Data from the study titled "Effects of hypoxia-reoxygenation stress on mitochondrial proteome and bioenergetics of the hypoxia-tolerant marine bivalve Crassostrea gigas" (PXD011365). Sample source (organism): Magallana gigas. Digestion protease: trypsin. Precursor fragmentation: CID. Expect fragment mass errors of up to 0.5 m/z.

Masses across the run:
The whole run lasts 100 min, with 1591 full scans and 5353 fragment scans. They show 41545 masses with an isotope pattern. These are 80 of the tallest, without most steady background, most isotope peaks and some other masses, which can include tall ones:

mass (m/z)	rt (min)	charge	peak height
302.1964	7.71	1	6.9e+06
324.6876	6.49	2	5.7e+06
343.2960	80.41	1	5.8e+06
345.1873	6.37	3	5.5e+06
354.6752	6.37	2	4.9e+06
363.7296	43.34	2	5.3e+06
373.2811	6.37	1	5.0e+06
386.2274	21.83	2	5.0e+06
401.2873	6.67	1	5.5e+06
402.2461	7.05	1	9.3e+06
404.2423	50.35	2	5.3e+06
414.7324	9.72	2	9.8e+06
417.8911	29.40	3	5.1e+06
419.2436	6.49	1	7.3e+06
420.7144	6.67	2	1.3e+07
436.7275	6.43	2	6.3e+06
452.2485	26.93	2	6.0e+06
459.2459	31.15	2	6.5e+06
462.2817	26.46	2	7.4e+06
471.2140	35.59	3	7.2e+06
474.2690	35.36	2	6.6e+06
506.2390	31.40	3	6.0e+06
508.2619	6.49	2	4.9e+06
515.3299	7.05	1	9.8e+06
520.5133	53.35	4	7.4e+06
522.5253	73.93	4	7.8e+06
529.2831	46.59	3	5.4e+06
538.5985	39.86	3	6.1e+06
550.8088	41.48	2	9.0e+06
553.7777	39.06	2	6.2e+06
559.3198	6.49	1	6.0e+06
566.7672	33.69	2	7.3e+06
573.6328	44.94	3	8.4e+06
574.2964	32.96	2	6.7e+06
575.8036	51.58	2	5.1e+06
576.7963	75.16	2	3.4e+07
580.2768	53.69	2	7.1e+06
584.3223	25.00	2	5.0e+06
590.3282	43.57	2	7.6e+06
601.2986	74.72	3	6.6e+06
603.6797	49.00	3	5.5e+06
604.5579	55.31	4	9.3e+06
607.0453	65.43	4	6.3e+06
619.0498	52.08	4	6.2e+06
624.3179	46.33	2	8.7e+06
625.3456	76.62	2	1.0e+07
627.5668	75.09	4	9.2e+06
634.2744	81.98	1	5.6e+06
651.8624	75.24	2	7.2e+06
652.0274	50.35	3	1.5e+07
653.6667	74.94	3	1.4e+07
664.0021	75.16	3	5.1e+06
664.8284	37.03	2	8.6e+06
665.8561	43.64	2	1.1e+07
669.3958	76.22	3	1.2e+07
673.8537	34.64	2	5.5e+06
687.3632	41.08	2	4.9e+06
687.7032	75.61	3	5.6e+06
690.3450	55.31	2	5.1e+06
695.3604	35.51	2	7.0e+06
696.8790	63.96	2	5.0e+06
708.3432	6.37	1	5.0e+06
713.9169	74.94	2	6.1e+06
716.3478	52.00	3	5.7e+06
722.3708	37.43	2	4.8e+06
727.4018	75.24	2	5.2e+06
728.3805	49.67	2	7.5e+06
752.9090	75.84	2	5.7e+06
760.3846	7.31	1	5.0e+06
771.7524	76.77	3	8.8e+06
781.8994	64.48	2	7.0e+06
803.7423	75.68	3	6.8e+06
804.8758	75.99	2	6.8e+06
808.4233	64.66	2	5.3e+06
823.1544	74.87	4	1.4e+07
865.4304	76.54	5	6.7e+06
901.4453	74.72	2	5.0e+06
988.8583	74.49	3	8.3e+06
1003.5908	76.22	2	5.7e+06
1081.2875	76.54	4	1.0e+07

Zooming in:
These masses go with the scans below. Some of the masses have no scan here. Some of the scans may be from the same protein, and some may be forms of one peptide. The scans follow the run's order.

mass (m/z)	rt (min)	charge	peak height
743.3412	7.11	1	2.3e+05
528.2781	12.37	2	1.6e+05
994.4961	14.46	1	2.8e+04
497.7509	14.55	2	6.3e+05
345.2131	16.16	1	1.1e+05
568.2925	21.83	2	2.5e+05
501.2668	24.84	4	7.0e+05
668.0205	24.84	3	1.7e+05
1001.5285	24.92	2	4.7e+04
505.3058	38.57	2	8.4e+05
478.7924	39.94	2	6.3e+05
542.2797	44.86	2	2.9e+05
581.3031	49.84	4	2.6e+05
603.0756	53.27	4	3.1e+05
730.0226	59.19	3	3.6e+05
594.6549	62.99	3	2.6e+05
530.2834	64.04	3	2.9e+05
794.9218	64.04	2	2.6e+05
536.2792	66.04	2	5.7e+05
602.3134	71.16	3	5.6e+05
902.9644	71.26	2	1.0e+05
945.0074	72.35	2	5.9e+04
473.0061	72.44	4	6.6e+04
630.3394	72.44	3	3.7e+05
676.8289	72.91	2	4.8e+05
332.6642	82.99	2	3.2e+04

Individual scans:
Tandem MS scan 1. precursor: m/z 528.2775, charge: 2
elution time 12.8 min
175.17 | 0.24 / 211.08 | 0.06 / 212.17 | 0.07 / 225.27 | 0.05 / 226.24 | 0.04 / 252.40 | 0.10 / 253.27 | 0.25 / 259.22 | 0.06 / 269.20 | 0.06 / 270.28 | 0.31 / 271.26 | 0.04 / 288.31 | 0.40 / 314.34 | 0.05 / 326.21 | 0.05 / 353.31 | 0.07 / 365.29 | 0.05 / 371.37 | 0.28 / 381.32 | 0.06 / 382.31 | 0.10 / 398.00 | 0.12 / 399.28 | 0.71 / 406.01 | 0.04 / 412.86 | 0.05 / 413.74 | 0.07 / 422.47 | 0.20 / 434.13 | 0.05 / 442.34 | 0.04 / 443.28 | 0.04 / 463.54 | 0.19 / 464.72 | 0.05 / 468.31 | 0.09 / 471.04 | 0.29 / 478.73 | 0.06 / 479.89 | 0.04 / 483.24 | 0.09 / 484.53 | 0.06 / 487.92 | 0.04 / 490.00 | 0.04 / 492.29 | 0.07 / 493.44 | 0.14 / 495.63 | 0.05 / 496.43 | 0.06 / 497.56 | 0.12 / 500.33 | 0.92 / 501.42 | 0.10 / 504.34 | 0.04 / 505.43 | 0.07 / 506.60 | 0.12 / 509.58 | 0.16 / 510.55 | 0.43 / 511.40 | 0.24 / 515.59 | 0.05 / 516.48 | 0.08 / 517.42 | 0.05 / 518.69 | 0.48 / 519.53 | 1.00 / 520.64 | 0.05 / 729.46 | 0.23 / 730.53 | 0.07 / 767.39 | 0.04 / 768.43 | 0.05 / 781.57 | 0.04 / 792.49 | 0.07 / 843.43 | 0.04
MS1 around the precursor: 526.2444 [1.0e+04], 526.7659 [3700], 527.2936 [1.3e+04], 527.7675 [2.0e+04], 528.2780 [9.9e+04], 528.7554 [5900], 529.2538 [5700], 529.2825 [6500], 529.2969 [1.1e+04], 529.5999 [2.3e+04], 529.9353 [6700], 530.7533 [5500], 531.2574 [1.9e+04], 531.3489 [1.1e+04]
Rank 1: not identified

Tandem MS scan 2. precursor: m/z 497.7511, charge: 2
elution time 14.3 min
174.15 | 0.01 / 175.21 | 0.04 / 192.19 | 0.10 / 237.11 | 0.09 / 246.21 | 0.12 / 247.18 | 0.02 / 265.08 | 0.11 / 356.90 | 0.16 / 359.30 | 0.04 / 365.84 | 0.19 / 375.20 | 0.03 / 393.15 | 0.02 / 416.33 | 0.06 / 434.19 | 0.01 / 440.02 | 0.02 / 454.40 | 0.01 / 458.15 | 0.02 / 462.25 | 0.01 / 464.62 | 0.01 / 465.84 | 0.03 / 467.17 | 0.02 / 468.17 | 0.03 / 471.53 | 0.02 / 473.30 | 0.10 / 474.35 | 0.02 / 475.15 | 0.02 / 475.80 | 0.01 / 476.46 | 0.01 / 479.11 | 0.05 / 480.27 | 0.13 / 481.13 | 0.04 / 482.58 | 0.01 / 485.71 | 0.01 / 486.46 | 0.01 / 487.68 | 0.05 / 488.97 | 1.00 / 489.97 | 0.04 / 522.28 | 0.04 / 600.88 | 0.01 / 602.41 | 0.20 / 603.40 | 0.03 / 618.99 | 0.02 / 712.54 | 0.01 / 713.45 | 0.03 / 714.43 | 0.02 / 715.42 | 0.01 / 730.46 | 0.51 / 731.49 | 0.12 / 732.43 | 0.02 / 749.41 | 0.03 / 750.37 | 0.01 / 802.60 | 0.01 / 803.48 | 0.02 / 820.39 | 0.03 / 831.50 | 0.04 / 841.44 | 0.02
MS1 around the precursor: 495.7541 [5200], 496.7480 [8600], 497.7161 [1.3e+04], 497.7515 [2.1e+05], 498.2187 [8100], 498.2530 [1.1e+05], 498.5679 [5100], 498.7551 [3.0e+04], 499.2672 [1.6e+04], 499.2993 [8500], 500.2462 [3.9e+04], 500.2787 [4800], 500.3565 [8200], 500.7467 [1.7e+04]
Rank 1: YTQENIAR
Probability: 99%
Close rivals: none in contention
Interpreted peaks: precursor-H2O^2+ 488.97; y6 730.46; y5 602.41; y6^2+ 365.84; y6-H2O^2+ 356.90; y6 isotope 731.49; y2 246.21; b2 265.08; y4 473.30; a2 or y4^2+ 237.11; y7^2+ 416.33; y7 831.50; b4 522.28; y3 359.30; y1 175.21; b6 749.41; b7 820.39; y6-NH3 713.45; b3-H2O 375.20; y5 isotope 603.40; b3 393.15; y4 isotope 474.35; y6-NH3 isotope 714.43; b6 isotope 750.37

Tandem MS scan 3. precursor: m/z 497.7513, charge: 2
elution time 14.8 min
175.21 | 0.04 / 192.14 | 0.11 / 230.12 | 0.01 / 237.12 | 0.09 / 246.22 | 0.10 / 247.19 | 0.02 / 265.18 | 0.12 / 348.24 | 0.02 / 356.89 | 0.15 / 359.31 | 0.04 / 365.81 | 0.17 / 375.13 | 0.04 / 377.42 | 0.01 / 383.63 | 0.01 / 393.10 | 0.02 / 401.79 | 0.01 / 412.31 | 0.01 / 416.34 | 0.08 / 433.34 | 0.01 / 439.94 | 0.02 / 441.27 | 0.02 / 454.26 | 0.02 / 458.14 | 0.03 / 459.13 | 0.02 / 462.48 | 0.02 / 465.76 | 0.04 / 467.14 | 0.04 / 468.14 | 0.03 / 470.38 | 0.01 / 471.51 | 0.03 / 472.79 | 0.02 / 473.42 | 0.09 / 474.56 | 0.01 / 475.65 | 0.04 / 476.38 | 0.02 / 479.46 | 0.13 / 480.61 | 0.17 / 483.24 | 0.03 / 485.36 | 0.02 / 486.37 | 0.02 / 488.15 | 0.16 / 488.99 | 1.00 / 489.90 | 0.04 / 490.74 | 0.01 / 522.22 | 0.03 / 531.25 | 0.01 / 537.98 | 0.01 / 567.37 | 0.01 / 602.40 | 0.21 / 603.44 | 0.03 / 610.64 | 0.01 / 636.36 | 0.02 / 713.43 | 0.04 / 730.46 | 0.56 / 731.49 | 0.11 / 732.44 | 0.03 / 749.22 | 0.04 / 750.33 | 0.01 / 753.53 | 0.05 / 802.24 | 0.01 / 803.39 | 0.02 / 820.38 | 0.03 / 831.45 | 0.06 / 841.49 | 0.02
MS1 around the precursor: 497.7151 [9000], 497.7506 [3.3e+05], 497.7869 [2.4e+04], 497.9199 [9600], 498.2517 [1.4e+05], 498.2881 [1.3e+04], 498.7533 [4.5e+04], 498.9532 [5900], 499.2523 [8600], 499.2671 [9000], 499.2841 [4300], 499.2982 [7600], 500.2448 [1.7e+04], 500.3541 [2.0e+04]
The same precursor as scan 2. The peaks in common include that scan's y2, y3, y4, y5, y6, y6^2+, y7 and y7^2+.
Rank 1: YTQENIAR
Probability: 99%
Close rivals: none in contention
Interpreted peaks: precursor-H2O^2+ 488.99; y6 730.46; y5 602.40; y6^2+ 365.81; y6-H2O^2+ 356.89; b2 265.18; y6 isotope 731.49; y2 246.22; a2 or y4^2+ 237.12; y4 473.42; y7^2+ 416.34; y7 831.45; y3 359.31; y1 175.21; y6-NH3 713.43; b3-H2O 375.13; b4 522.22; b7 820.38; y5 isotope 603.44; b7-NH3 803.39; y4 isotope 474.56

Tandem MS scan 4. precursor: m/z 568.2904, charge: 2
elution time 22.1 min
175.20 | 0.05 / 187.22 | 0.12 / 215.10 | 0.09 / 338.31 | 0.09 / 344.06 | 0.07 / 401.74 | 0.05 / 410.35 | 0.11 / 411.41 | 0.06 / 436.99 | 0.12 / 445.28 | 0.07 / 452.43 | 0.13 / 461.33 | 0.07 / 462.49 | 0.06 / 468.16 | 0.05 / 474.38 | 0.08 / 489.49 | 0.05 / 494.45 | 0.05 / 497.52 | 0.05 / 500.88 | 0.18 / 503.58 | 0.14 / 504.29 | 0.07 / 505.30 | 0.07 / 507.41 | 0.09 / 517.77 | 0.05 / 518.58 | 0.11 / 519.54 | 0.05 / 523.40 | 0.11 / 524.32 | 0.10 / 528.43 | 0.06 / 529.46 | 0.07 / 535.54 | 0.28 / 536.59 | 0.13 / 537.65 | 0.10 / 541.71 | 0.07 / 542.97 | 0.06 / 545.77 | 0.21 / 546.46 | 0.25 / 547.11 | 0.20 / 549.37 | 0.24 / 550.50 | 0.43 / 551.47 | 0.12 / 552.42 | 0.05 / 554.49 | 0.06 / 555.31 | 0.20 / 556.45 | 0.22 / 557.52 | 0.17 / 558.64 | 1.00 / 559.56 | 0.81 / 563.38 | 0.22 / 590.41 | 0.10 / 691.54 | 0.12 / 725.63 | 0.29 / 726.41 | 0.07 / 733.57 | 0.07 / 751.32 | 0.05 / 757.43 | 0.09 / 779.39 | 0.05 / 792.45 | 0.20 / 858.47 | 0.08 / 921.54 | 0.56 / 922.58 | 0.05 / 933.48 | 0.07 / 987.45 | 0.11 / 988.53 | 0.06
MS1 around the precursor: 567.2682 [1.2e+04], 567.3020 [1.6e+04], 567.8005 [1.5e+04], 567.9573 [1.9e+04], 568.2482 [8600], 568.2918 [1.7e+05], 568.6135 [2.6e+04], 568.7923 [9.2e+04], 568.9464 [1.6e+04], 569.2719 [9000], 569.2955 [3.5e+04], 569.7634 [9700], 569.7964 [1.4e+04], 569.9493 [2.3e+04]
Rank 1: TIETQPQYR
Probability: 99%
Close rivals: none in contention
Interpreted peaks: y7 921.54; y4 563.38; b5-NH3 556.45; b5-H2O 555.31; y6 792.45; y5 691.54; a2 187.22; b2 215.10; y2 338.31; y7^2+ 461.33; b3 344.06; b4 445.28; y7 isotope 922.58; y1 175.20

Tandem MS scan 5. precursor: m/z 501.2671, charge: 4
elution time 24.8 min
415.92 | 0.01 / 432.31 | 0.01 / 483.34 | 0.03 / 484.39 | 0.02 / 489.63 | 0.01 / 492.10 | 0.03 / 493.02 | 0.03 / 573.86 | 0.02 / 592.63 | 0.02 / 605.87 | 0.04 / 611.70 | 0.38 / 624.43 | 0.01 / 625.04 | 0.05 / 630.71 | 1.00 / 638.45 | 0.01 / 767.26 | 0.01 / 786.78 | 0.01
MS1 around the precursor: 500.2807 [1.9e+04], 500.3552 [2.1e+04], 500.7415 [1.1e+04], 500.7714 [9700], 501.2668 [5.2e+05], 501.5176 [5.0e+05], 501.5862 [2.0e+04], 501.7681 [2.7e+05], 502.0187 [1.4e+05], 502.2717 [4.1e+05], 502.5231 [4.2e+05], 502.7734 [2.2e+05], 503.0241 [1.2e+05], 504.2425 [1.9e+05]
Rank 1: LGGNKEQETNEKEIIATK
Probability: 90%
Close rivals: none in contention
Interpreted peaks: y17^3+ 630.71; y16^3+ 611.70

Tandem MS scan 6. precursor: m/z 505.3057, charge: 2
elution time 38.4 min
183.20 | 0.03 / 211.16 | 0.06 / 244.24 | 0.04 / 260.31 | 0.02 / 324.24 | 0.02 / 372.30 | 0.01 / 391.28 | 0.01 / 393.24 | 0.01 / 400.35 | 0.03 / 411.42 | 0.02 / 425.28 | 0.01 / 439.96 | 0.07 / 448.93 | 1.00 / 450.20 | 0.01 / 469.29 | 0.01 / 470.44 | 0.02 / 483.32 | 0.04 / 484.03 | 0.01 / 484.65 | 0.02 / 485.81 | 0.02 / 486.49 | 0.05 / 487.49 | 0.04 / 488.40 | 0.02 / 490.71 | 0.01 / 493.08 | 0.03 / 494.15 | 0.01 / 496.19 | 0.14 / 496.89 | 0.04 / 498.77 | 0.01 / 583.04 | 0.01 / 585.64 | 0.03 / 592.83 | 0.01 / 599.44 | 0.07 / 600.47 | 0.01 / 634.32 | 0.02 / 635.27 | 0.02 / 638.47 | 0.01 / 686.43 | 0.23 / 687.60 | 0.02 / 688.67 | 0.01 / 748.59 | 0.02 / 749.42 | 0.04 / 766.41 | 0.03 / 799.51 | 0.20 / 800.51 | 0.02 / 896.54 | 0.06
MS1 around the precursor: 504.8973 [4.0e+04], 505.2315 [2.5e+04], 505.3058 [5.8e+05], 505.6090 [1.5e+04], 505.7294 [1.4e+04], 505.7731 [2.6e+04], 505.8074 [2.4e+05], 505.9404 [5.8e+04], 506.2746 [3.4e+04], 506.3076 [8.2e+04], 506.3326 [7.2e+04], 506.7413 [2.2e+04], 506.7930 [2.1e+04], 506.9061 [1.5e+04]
Rank 1: IPLSLNQPK
Probability: 99%
Close rivals: none in contention
Interpreted peaks: y8^2+ 448.93; y6 686.43; y7 799.51; precursor-H2O^2+ 496.19; y5 599.44; b2 211.16; y8 896.54; b7-NH3 749.42; y2 244.24; b7 766.41; y7^2+ 400.35; a2 183.20; b4 411.42; y7 isotope 800.51; y6 isotope 687.60; b6 638.47; y5 isotope 600.47; y3 372.30

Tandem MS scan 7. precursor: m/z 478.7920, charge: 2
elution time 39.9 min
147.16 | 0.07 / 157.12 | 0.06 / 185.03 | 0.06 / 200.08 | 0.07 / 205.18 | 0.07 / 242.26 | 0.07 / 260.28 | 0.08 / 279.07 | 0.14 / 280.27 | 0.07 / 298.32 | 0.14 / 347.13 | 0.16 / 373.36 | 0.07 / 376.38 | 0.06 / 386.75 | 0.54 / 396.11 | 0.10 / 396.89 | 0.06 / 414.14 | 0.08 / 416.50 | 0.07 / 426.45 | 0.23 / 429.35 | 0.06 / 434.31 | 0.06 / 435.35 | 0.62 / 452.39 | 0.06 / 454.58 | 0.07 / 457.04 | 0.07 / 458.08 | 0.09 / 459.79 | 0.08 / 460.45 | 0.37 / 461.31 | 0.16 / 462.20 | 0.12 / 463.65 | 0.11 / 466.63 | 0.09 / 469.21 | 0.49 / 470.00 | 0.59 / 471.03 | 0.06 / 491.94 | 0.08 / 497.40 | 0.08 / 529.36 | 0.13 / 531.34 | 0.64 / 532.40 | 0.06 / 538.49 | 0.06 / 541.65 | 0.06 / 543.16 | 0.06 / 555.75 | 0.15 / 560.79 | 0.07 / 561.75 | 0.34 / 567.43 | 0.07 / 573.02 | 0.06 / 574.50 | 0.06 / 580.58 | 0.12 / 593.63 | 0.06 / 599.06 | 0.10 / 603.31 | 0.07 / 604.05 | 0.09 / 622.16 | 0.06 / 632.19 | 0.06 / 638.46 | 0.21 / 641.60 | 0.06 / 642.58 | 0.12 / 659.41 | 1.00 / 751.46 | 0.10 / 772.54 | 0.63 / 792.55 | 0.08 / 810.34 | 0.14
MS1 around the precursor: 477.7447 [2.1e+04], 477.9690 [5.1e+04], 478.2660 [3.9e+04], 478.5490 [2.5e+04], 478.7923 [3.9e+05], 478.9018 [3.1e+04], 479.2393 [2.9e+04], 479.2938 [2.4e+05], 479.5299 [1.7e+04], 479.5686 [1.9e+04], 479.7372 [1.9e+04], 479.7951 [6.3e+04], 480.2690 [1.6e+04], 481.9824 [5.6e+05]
Rank 1: SPIQASLLK
Probability: 99%
Close rivals: none in contention
Interpreted peaks: y6 659.41; y5 531.34; y7 772.54; y8^2+ 435.35; precursor-H2O^2+ 470.00; y7^2+ 386.75; y4 460.45; b4 or y8-H2O^2+ 426.45; b3 298.32; b8 810.34; b8-H2O 792.55; y2 260.28; b5 497.40; b6-NH3 567.43; y2-H2O 242.26; y3 373.36; y1 147.16; b2 185.03; y5 isotope 532.40; a2 157.12

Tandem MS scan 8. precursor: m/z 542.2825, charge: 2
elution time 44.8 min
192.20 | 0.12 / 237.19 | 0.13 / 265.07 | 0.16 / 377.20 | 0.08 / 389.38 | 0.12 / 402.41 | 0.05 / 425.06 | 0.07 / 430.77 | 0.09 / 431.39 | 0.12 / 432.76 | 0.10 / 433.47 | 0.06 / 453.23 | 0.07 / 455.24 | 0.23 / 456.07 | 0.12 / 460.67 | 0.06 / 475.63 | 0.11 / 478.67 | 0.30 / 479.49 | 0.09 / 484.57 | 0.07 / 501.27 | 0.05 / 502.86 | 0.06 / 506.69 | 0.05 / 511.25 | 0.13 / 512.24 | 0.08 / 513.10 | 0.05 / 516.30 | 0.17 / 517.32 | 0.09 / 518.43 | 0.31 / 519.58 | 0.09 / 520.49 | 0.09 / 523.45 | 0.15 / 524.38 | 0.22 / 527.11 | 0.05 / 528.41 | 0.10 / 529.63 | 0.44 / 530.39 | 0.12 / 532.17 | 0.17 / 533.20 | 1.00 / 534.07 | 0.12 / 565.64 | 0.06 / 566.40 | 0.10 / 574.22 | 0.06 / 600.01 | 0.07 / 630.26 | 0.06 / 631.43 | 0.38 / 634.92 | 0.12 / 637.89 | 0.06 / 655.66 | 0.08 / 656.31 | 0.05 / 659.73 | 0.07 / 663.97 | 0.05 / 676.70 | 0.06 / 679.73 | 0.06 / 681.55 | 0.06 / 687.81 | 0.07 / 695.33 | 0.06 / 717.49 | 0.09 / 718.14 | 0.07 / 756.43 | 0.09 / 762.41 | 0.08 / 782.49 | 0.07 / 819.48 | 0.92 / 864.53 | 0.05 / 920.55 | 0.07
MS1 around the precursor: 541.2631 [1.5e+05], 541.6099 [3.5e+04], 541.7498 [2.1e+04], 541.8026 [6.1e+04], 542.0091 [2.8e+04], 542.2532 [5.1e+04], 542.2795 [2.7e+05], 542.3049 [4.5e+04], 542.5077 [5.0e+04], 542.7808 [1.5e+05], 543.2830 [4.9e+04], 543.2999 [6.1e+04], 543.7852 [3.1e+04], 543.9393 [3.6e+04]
Rank 1: YTGMLETIR
Probability: 90%
Close rivals: none in contention
Interpreted peaks: precursor-H2O^2+ 533.20; y7 819.48; y5 631.43; y4 518.43; b2 265.07; a2 237.19; y3 389.38; b5 566.40; y4 isotope 519.58; y6 762.41; b4 453.23; y8 920.55; b6 695.33; y4-NH3 501.27

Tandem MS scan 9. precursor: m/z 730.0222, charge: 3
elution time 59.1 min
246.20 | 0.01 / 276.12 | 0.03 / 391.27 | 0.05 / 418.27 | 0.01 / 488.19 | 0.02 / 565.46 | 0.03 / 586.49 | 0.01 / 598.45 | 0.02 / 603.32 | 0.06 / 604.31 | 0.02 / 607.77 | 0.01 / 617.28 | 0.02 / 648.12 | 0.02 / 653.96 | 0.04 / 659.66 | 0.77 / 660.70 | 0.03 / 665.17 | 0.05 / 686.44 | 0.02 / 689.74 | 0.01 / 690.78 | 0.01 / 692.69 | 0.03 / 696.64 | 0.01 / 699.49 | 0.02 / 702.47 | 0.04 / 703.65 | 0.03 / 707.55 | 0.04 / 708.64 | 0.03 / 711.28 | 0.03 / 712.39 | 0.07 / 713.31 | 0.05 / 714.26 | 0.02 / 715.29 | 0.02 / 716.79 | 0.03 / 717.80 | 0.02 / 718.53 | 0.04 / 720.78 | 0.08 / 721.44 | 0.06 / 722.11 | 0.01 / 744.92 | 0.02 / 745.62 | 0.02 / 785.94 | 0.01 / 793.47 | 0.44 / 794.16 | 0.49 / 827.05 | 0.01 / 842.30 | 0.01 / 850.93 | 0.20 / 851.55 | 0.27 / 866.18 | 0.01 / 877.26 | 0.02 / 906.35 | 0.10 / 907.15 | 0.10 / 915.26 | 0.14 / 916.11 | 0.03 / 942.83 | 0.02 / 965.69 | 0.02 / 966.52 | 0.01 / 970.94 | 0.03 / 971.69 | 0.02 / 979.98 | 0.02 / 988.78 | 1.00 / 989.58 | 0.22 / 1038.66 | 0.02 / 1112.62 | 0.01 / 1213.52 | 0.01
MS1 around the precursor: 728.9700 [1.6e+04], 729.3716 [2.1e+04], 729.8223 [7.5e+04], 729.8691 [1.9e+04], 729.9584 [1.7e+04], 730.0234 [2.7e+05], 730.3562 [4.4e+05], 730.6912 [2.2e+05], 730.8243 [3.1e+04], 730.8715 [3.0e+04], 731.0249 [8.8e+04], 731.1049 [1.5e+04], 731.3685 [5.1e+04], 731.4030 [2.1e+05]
Rank 1: IVFQDPGNQAAQEHFDLMK
Probability: 99%
Close rivals: none in contention
Interpreted peaks: y17^2+ 988.78; y11^2+ or y17^3+ 659.66; y14^2+ 793.47; y15^2+ 850.93; y16^2+ 915.26; y16-H2O^2+ or y16-NH3^2+ 906.35; b5 603.32; y3 391.27; b5 isotope 604.31

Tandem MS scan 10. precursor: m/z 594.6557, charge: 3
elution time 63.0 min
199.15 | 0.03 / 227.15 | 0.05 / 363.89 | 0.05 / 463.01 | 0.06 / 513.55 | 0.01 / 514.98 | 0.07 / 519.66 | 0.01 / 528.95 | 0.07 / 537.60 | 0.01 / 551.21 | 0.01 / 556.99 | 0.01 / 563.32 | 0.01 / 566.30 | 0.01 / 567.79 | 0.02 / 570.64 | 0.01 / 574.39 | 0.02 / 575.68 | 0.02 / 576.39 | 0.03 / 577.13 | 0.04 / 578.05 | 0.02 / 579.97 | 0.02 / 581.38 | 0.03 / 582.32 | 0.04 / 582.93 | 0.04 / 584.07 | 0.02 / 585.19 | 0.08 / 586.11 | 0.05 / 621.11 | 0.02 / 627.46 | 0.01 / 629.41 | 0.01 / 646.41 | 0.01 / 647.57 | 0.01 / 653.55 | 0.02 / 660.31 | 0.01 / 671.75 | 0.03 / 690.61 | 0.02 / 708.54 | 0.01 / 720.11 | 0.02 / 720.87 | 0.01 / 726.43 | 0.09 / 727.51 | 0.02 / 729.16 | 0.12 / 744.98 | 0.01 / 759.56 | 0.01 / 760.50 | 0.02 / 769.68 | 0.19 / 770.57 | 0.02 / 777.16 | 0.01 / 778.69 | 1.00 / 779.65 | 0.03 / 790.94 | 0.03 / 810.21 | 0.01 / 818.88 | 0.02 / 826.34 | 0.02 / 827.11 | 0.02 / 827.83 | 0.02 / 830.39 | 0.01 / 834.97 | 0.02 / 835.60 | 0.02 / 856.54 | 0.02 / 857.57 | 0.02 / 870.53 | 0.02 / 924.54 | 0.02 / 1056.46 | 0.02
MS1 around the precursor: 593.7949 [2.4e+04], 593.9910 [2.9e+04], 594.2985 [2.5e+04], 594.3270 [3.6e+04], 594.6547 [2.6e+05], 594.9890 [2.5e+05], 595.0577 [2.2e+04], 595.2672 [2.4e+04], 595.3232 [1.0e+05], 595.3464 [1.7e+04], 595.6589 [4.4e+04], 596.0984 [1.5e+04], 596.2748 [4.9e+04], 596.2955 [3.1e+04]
Rank 1: IIVDTAKEWPTYFAK
Probability: 99%
Close rivals: none in contention
Interpreted peaks: y13^2+ 778.69; y13-H2O^2+ 769.68; y12^2+ 729.16; y6 726.43; y9^2+ 585.19; b9^2+ 528.95; b2 227.15; y6^2+ 363.89; a2 199.15; y9-H2O^2+ 576.39; y6 isotope 727.51; y14^2+ 834.97; b8 870.53

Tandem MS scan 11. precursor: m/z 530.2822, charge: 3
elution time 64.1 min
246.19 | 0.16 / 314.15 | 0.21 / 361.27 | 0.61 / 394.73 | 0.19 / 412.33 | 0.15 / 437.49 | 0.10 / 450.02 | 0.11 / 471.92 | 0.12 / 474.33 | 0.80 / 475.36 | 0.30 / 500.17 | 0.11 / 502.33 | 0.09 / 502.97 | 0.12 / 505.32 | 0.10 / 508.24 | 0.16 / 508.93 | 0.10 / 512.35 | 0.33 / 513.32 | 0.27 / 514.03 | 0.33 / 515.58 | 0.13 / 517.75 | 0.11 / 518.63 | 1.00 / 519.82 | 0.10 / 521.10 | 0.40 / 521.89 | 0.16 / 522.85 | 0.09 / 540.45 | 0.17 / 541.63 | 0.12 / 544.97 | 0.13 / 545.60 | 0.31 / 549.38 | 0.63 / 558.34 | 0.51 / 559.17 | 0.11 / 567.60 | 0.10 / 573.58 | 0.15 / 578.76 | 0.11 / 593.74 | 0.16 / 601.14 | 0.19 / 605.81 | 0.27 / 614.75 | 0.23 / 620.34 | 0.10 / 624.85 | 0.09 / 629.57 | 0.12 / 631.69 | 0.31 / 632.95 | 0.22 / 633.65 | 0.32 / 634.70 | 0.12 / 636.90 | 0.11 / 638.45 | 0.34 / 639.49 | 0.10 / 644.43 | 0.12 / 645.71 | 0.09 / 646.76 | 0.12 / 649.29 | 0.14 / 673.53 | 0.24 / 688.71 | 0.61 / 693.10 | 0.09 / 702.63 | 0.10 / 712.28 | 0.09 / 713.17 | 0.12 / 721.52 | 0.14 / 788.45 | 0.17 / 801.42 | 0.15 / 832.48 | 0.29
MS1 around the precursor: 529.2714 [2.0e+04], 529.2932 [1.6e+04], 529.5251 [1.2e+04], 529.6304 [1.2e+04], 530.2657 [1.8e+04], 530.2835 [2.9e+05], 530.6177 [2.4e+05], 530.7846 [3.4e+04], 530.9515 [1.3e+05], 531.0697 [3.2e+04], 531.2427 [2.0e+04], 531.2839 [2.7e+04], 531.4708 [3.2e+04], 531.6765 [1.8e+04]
Rank 1: VLTPYNIDQALDAR
Probability: 99%
Close rivals: none in contention
Interpreted peaks: y4 474.33; b10-H2O^2+ 549.38; y3 361.27; y12^2+ or b6 688.71; b10^2+ 558.34; y11^2+ 638.45; b9-H2O^2+ 514.03; y5 545.60; y4 isotope 475.36; y6 673.53; b3 314.15; y7^2+ 394.73; y7 788.45; y2 246.19; y9^2+ 508.24; b7 801.42

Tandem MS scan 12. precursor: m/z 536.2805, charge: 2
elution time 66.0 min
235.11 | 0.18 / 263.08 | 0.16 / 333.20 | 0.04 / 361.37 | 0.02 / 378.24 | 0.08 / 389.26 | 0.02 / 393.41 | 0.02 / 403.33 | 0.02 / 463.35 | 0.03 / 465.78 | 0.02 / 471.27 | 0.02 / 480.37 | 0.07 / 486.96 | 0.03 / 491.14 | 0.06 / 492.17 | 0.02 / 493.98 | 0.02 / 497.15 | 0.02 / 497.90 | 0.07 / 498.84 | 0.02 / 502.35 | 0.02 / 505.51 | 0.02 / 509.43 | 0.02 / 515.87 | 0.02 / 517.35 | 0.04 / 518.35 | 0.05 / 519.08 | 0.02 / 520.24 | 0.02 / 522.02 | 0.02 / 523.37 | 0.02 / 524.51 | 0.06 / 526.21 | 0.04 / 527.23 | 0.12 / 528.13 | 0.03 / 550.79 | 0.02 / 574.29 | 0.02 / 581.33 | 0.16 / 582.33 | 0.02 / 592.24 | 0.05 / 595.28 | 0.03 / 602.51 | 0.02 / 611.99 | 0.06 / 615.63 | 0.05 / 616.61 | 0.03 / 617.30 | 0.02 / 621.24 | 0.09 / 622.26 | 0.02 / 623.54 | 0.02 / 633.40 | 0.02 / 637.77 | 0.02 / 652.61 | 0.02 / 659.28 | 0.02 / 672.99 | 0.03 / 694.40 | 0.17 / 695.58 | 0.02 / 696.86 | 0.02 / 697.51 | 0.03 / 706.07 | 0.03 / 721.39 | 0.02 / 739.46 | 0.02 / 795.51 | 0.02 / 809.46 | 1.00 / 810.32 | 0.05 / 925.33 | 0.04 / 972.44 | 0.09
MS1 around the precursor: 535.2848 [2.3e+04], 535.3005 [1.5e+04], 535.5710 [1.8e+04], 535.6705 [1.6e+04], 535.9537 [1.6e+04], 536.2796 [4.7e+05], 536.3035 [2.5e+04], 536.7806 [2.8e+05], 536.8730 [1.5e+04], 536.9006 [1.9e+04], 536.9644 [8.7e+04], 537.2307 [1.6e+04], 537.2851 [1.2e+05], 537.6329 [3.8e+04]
Rank 1: VYDITFWK
Probability: 99%
Close rivals: none in contention
Interpreted peaks: y6 809.46; a2 235.11; y5 694.40; y4 581.33; b2 263.08; precursor-H2O^2+ 527.23; y7 972.44; b3 378.24; y3 480.37; b4 491.14; y6 isotope 810.32; b5 592.24; y2 333.20; b7 925.33; b6-H2O 721.39; y5 isotope 695.58; b4 isotope 492.17; y4 isotope 582.33

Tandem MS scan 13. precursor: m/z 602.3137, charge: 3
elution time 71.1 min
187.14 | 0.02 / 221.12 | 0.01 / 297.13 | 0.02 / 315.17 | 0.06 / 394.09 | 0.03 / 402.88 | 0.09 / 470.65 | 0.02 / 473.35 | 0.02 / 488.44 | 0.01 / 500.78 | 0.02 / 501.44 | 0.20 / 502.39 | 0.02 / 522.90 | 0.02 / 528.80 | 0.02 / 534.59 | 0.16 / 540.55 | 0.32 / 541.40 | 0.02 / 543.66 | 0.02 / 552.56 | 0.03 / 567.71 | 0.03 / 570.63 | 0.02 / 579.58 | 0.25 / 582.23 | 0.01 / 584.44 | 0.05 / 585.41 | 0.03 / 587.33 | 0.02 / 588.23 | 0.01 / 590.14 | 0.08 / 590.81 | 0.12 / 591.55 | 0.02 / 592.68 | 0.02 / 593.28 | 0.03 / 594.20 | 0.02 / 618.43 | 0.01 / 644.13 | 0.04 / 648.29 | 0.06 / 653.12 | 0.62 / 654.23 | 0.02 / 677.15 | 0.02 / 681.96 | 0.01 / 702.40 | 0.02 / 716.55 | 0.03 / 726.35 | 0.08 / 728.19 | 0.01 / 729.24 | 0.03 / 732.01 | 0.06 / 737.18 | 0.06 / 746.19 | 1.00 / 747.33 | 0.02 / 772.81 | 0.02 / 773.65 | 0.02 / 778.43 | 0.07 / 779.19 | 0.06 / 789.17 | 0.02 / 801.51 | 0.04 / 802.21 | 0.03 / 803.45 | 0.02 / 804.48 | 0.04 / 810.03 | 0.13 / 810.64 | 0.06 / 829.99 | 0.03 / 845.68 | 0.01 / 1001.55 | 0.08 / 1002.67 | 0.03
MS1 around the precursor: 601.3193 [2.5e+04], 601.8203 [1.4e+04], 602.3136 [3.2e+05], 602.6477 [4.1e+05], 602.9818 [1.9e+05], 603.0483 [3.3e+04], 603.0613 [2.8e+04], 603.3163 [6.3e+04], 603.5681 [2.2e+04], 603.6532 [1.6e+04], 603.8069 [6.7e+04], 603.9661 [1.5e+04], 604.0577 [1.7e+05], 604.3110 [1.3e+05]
Rank 1: DAQWFRPTTVDDLIK
Probability: 99%
Close rivals: none in contention
Interpreted peaks: y12^2+ 746.19; y11^2+ 653.12; y13^3+ 540.55; y10^2+ 579.58; y9^2+ 501.44; y13-H2O^3+ 534.59; y13^2+ 810.03; y9 1001.55; b5 648.29; b3 315.17; b6 804.48; y9 isotope 1002.67; b14^2+ 829.99; b3-H2O 297.13; y6 702.40; b2 187.14

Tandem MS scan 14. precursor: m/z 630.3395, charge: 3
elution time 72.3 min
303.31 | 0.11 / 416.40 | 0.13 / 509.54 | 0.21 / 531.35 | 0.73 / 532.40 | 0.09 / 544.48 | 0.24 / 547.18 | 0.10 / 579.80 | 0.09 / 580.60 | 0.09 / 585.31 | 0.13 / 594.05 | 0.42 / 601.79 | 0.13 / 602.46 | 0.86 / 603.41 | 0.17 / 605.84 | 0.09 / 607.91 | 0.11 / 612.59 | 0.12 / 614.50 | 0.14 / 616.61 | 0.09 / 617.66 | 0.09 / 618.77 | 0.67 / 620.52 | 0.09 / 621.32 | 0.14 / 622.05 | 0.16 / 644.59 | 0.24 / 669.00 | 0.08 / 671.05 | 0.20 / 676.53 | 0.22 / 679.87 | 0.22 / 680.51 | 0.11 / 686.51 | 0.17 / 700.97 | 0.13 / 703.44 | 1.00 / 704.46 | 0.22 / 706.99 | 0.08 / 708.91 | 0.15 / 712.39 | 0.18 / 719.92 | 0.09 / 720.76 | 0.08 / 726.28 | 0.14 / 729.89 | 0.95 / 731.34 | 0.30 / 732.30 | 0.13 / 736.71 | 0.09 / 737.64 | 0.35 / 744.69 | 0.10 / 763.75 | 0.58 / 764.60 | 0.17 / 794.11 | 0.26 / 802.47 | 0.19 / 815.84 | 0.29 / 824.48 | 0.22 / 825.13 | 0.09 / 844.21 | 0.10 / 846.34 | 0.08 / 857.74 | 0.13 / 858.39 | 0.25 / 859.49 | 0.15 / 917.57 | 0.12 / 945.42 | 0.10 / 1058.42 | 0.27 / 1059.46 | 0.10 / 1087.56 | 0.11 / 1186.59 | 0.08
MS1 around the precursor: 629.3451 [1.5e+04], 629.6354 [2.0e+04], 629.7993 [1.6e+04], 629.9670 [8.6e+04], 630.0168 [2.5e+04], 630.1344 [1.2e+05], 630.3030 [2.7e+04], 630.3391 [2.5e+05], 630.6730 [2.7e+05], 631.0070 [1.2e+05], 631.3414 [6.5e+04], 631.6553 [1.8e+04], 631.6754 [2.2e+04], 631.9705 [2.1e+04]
Rank 1: LKPEEYVLDVTADLQR
Probability: 99%
Close rivals: none in contention
Interpreted peaks: y6 703.44; y5 602.46; y4 531.35; b10^2+ 594.05; b13^2+ 737.64; b14^2+ 794.11; b15^2+ 858.39; b9^2+ 544.48; b11^2+ 644.59; y6 isotope 704.46; b12^2+ 679.87; y14^2+ 824.48; b12-H2O^2+ 671.05; y7 802.47; y5 isotope 603.41; y3 416.40; y8 917.57; y2 303.31; b9 1087.56; y4 isotope 532.40; b10 1186.59

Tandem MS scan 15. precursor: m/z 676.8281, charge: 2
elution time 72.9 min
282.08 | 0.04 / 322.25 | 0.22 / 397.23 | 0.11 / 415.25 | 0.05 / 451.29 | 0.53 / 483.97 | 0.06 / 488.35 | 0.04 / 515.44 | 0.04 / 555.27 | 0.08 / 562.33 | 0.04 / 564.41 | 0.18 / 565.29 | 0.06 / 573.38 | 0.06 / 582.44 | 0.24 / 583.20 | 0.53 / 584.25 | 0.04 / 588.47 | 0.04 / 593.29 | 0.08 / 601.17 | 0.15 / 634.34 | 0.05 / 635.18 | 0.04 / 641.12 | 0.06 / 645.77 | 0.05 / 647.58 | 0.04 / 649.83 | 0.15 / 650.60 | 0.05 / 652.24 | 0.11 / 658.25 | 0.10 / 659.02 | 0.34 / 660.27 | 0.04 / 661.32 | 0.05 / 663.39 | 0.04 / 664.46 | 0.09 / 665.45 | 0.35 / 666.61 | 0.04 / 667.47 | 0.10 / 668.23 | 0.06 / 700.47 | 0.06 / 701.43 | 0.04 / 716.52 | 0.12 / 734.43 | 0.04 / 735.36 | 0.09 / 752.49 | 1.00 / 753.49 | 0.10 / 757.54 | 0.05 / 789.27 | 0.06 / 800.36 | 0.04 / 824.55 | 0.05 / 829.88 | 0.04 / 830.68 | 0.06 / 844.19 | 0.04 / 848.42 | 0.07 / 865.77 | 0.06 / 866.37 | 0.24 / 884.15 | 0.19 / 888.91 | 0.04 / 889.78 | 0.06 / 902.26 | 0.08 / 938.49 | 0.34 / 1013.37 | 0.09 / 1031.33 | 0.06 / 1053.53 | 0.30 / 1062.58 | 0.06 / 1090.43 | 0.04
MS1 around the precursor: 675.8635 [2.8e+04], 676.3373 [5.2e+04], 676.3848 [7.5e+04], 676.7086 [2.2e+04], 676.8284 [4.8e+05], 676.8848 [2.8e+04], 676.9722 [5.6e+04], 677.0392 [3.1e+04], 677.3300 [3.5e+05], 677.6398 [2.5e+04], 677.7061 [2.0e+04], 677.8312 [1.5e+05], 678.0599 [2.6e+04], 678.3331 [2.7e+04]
Rank 1: EGIDWSTIEFR
Probability: 99%
Close rivals: none in contention
Interpreted peaks: y6 752.49; y3 451.29; y5 665.45; y7 938.49; y8 1053.53; y2 322.25; y4 564.41; b5 601.17; b4-H2O 397.23; y6 isotope 753.49; y6-NH3 735.36; y4 isotope 565.29; b7 789.27; b4 415.25; y5 isotope 666.61; y6-H2O 734.43

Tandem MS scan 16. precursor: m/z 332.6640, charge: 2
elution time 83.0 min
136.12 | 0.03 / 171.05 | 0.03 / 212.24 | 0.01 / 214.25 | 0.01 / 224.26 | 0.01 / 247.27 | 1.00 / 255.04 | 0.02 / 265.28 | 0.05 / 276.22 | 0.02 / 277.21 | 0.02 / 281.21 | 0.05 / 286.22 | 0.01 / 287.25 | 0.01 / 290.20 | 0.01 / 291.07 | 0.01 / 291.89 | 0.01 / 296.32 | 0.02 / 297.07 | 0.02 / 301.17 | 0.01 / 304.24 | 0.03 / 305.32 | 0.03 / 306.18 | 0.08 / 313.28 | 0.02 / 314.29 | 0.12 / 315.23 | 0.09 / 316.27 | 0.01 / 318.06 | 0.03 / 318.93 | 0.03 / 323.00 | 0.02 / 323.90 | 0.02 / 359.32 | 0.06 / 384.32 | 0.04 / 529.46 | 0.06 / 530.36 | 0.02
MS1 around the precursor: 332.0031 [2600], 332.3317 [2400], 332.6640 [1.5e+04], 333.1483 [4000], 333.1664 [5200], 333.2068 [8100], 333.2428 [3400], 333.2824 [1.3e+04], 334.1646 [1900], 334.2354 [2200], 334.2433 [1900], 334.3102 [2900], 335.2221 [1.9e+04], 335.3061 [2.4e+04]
Rank 1: not identified

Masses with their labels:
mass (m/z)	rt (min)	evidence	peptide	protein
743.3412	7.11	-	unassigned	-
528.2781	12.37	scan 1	unassigned	-
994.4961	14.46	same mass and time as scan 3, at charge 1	YTQENIAR	Tektin (A0A8W8N7D1)
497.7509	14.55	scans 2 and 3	YTQENIAR	Tektin (A0A8W8N7D1)
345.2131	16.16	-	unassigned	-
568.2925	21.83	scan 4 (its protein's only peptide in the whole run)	TIETQPQYR	Metalloendopeptidase (A0A8W8IR81) (rests on one peptide)
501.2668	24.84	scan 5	LGGNKEQETNEKEIIATK	Myosin-XV (A0A8W8M6X7)
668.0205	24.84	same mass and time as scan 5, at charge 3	LGGNKEQETNEKEIIATK	Myosin-XV (A0A8W8M6X7)
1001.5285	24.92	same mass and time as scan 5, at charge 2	LGGNKEQETNEKEIIATK	Myosin-XV (A0A8W8M6X7)
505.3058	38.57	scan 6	IPLSLNQPK	Propionyl-CoA carboxylase alpha chain, mitochondrial (A0A8W8IXM5)
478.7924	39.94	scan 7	SPIQASLLK	Myosin-XV (A0A8W8M6X7)
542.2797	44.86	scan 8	YTGMLETIR	Myosin-XV (A0A8W8M6X7)
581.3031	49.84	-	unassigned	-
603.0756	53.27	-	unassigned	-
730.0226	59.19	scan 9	IVFQDPGNQAAQEHFDLMK	Vinculin (K1P339)
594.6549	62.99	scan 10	IIVDTAKEWPTYFAK	Myosin-XV (A0A8W8M6X7)
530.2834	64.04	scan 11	VLTPYNIDQALDAR	Myosin-XV (A0A8W8M6X7)
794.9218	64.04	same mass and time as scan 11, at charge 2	VLTPYNIDQALDAR	Myosin-XV (A0A8W8M6X7)
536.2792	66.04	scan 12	VYDITFWK	Tektin (A0A8W8N7D1)
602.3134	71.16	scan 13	DAQWFRPTTVDDLIK	FAD-binding PCMH-type domain-containing protein (A0A8W8N626)
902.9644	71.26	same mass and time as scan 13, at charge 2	DAQWFRPTTVDDLIK	FAD-binding PCMH-type domain-containing protein (A0A8W8N626)
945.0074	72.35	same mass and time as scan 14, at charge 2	LKPEEYVLDVTADLQR	Myosin-XV (A0A8W8M6X7)
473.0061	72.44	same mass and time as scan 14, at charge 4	LKPEEYVLDVTADLQR	Myosin-XV (A0A8W8M6X7)
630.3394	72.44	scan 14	LKPEEYVLDVTADLQR	Myosin-XV (A0A8W8M6X7)
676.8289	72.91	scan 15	EGIDWSTIEFR	Myosin-XV (A0A8W8M6X7)
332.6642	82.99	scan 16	unassigned	-

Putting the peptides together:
- Scans 2, 3 and 12: 2 peptides of Tektin (A0A8W8N7D1, Magallana gigas). These scans cover residues 169-176 and 322-329 of its 514 residues.
- Scans 5, 7, 8, 10, 11, 14 and 15: 7 peptides of Myosin-XV (A0A8W8M6X7, Magallana gigas). These scans cover residues 329-342, 423-433, 612-620, 1746-1763, 1941-1955, 2267-2275 and 2488-2503 of its 2750 residues.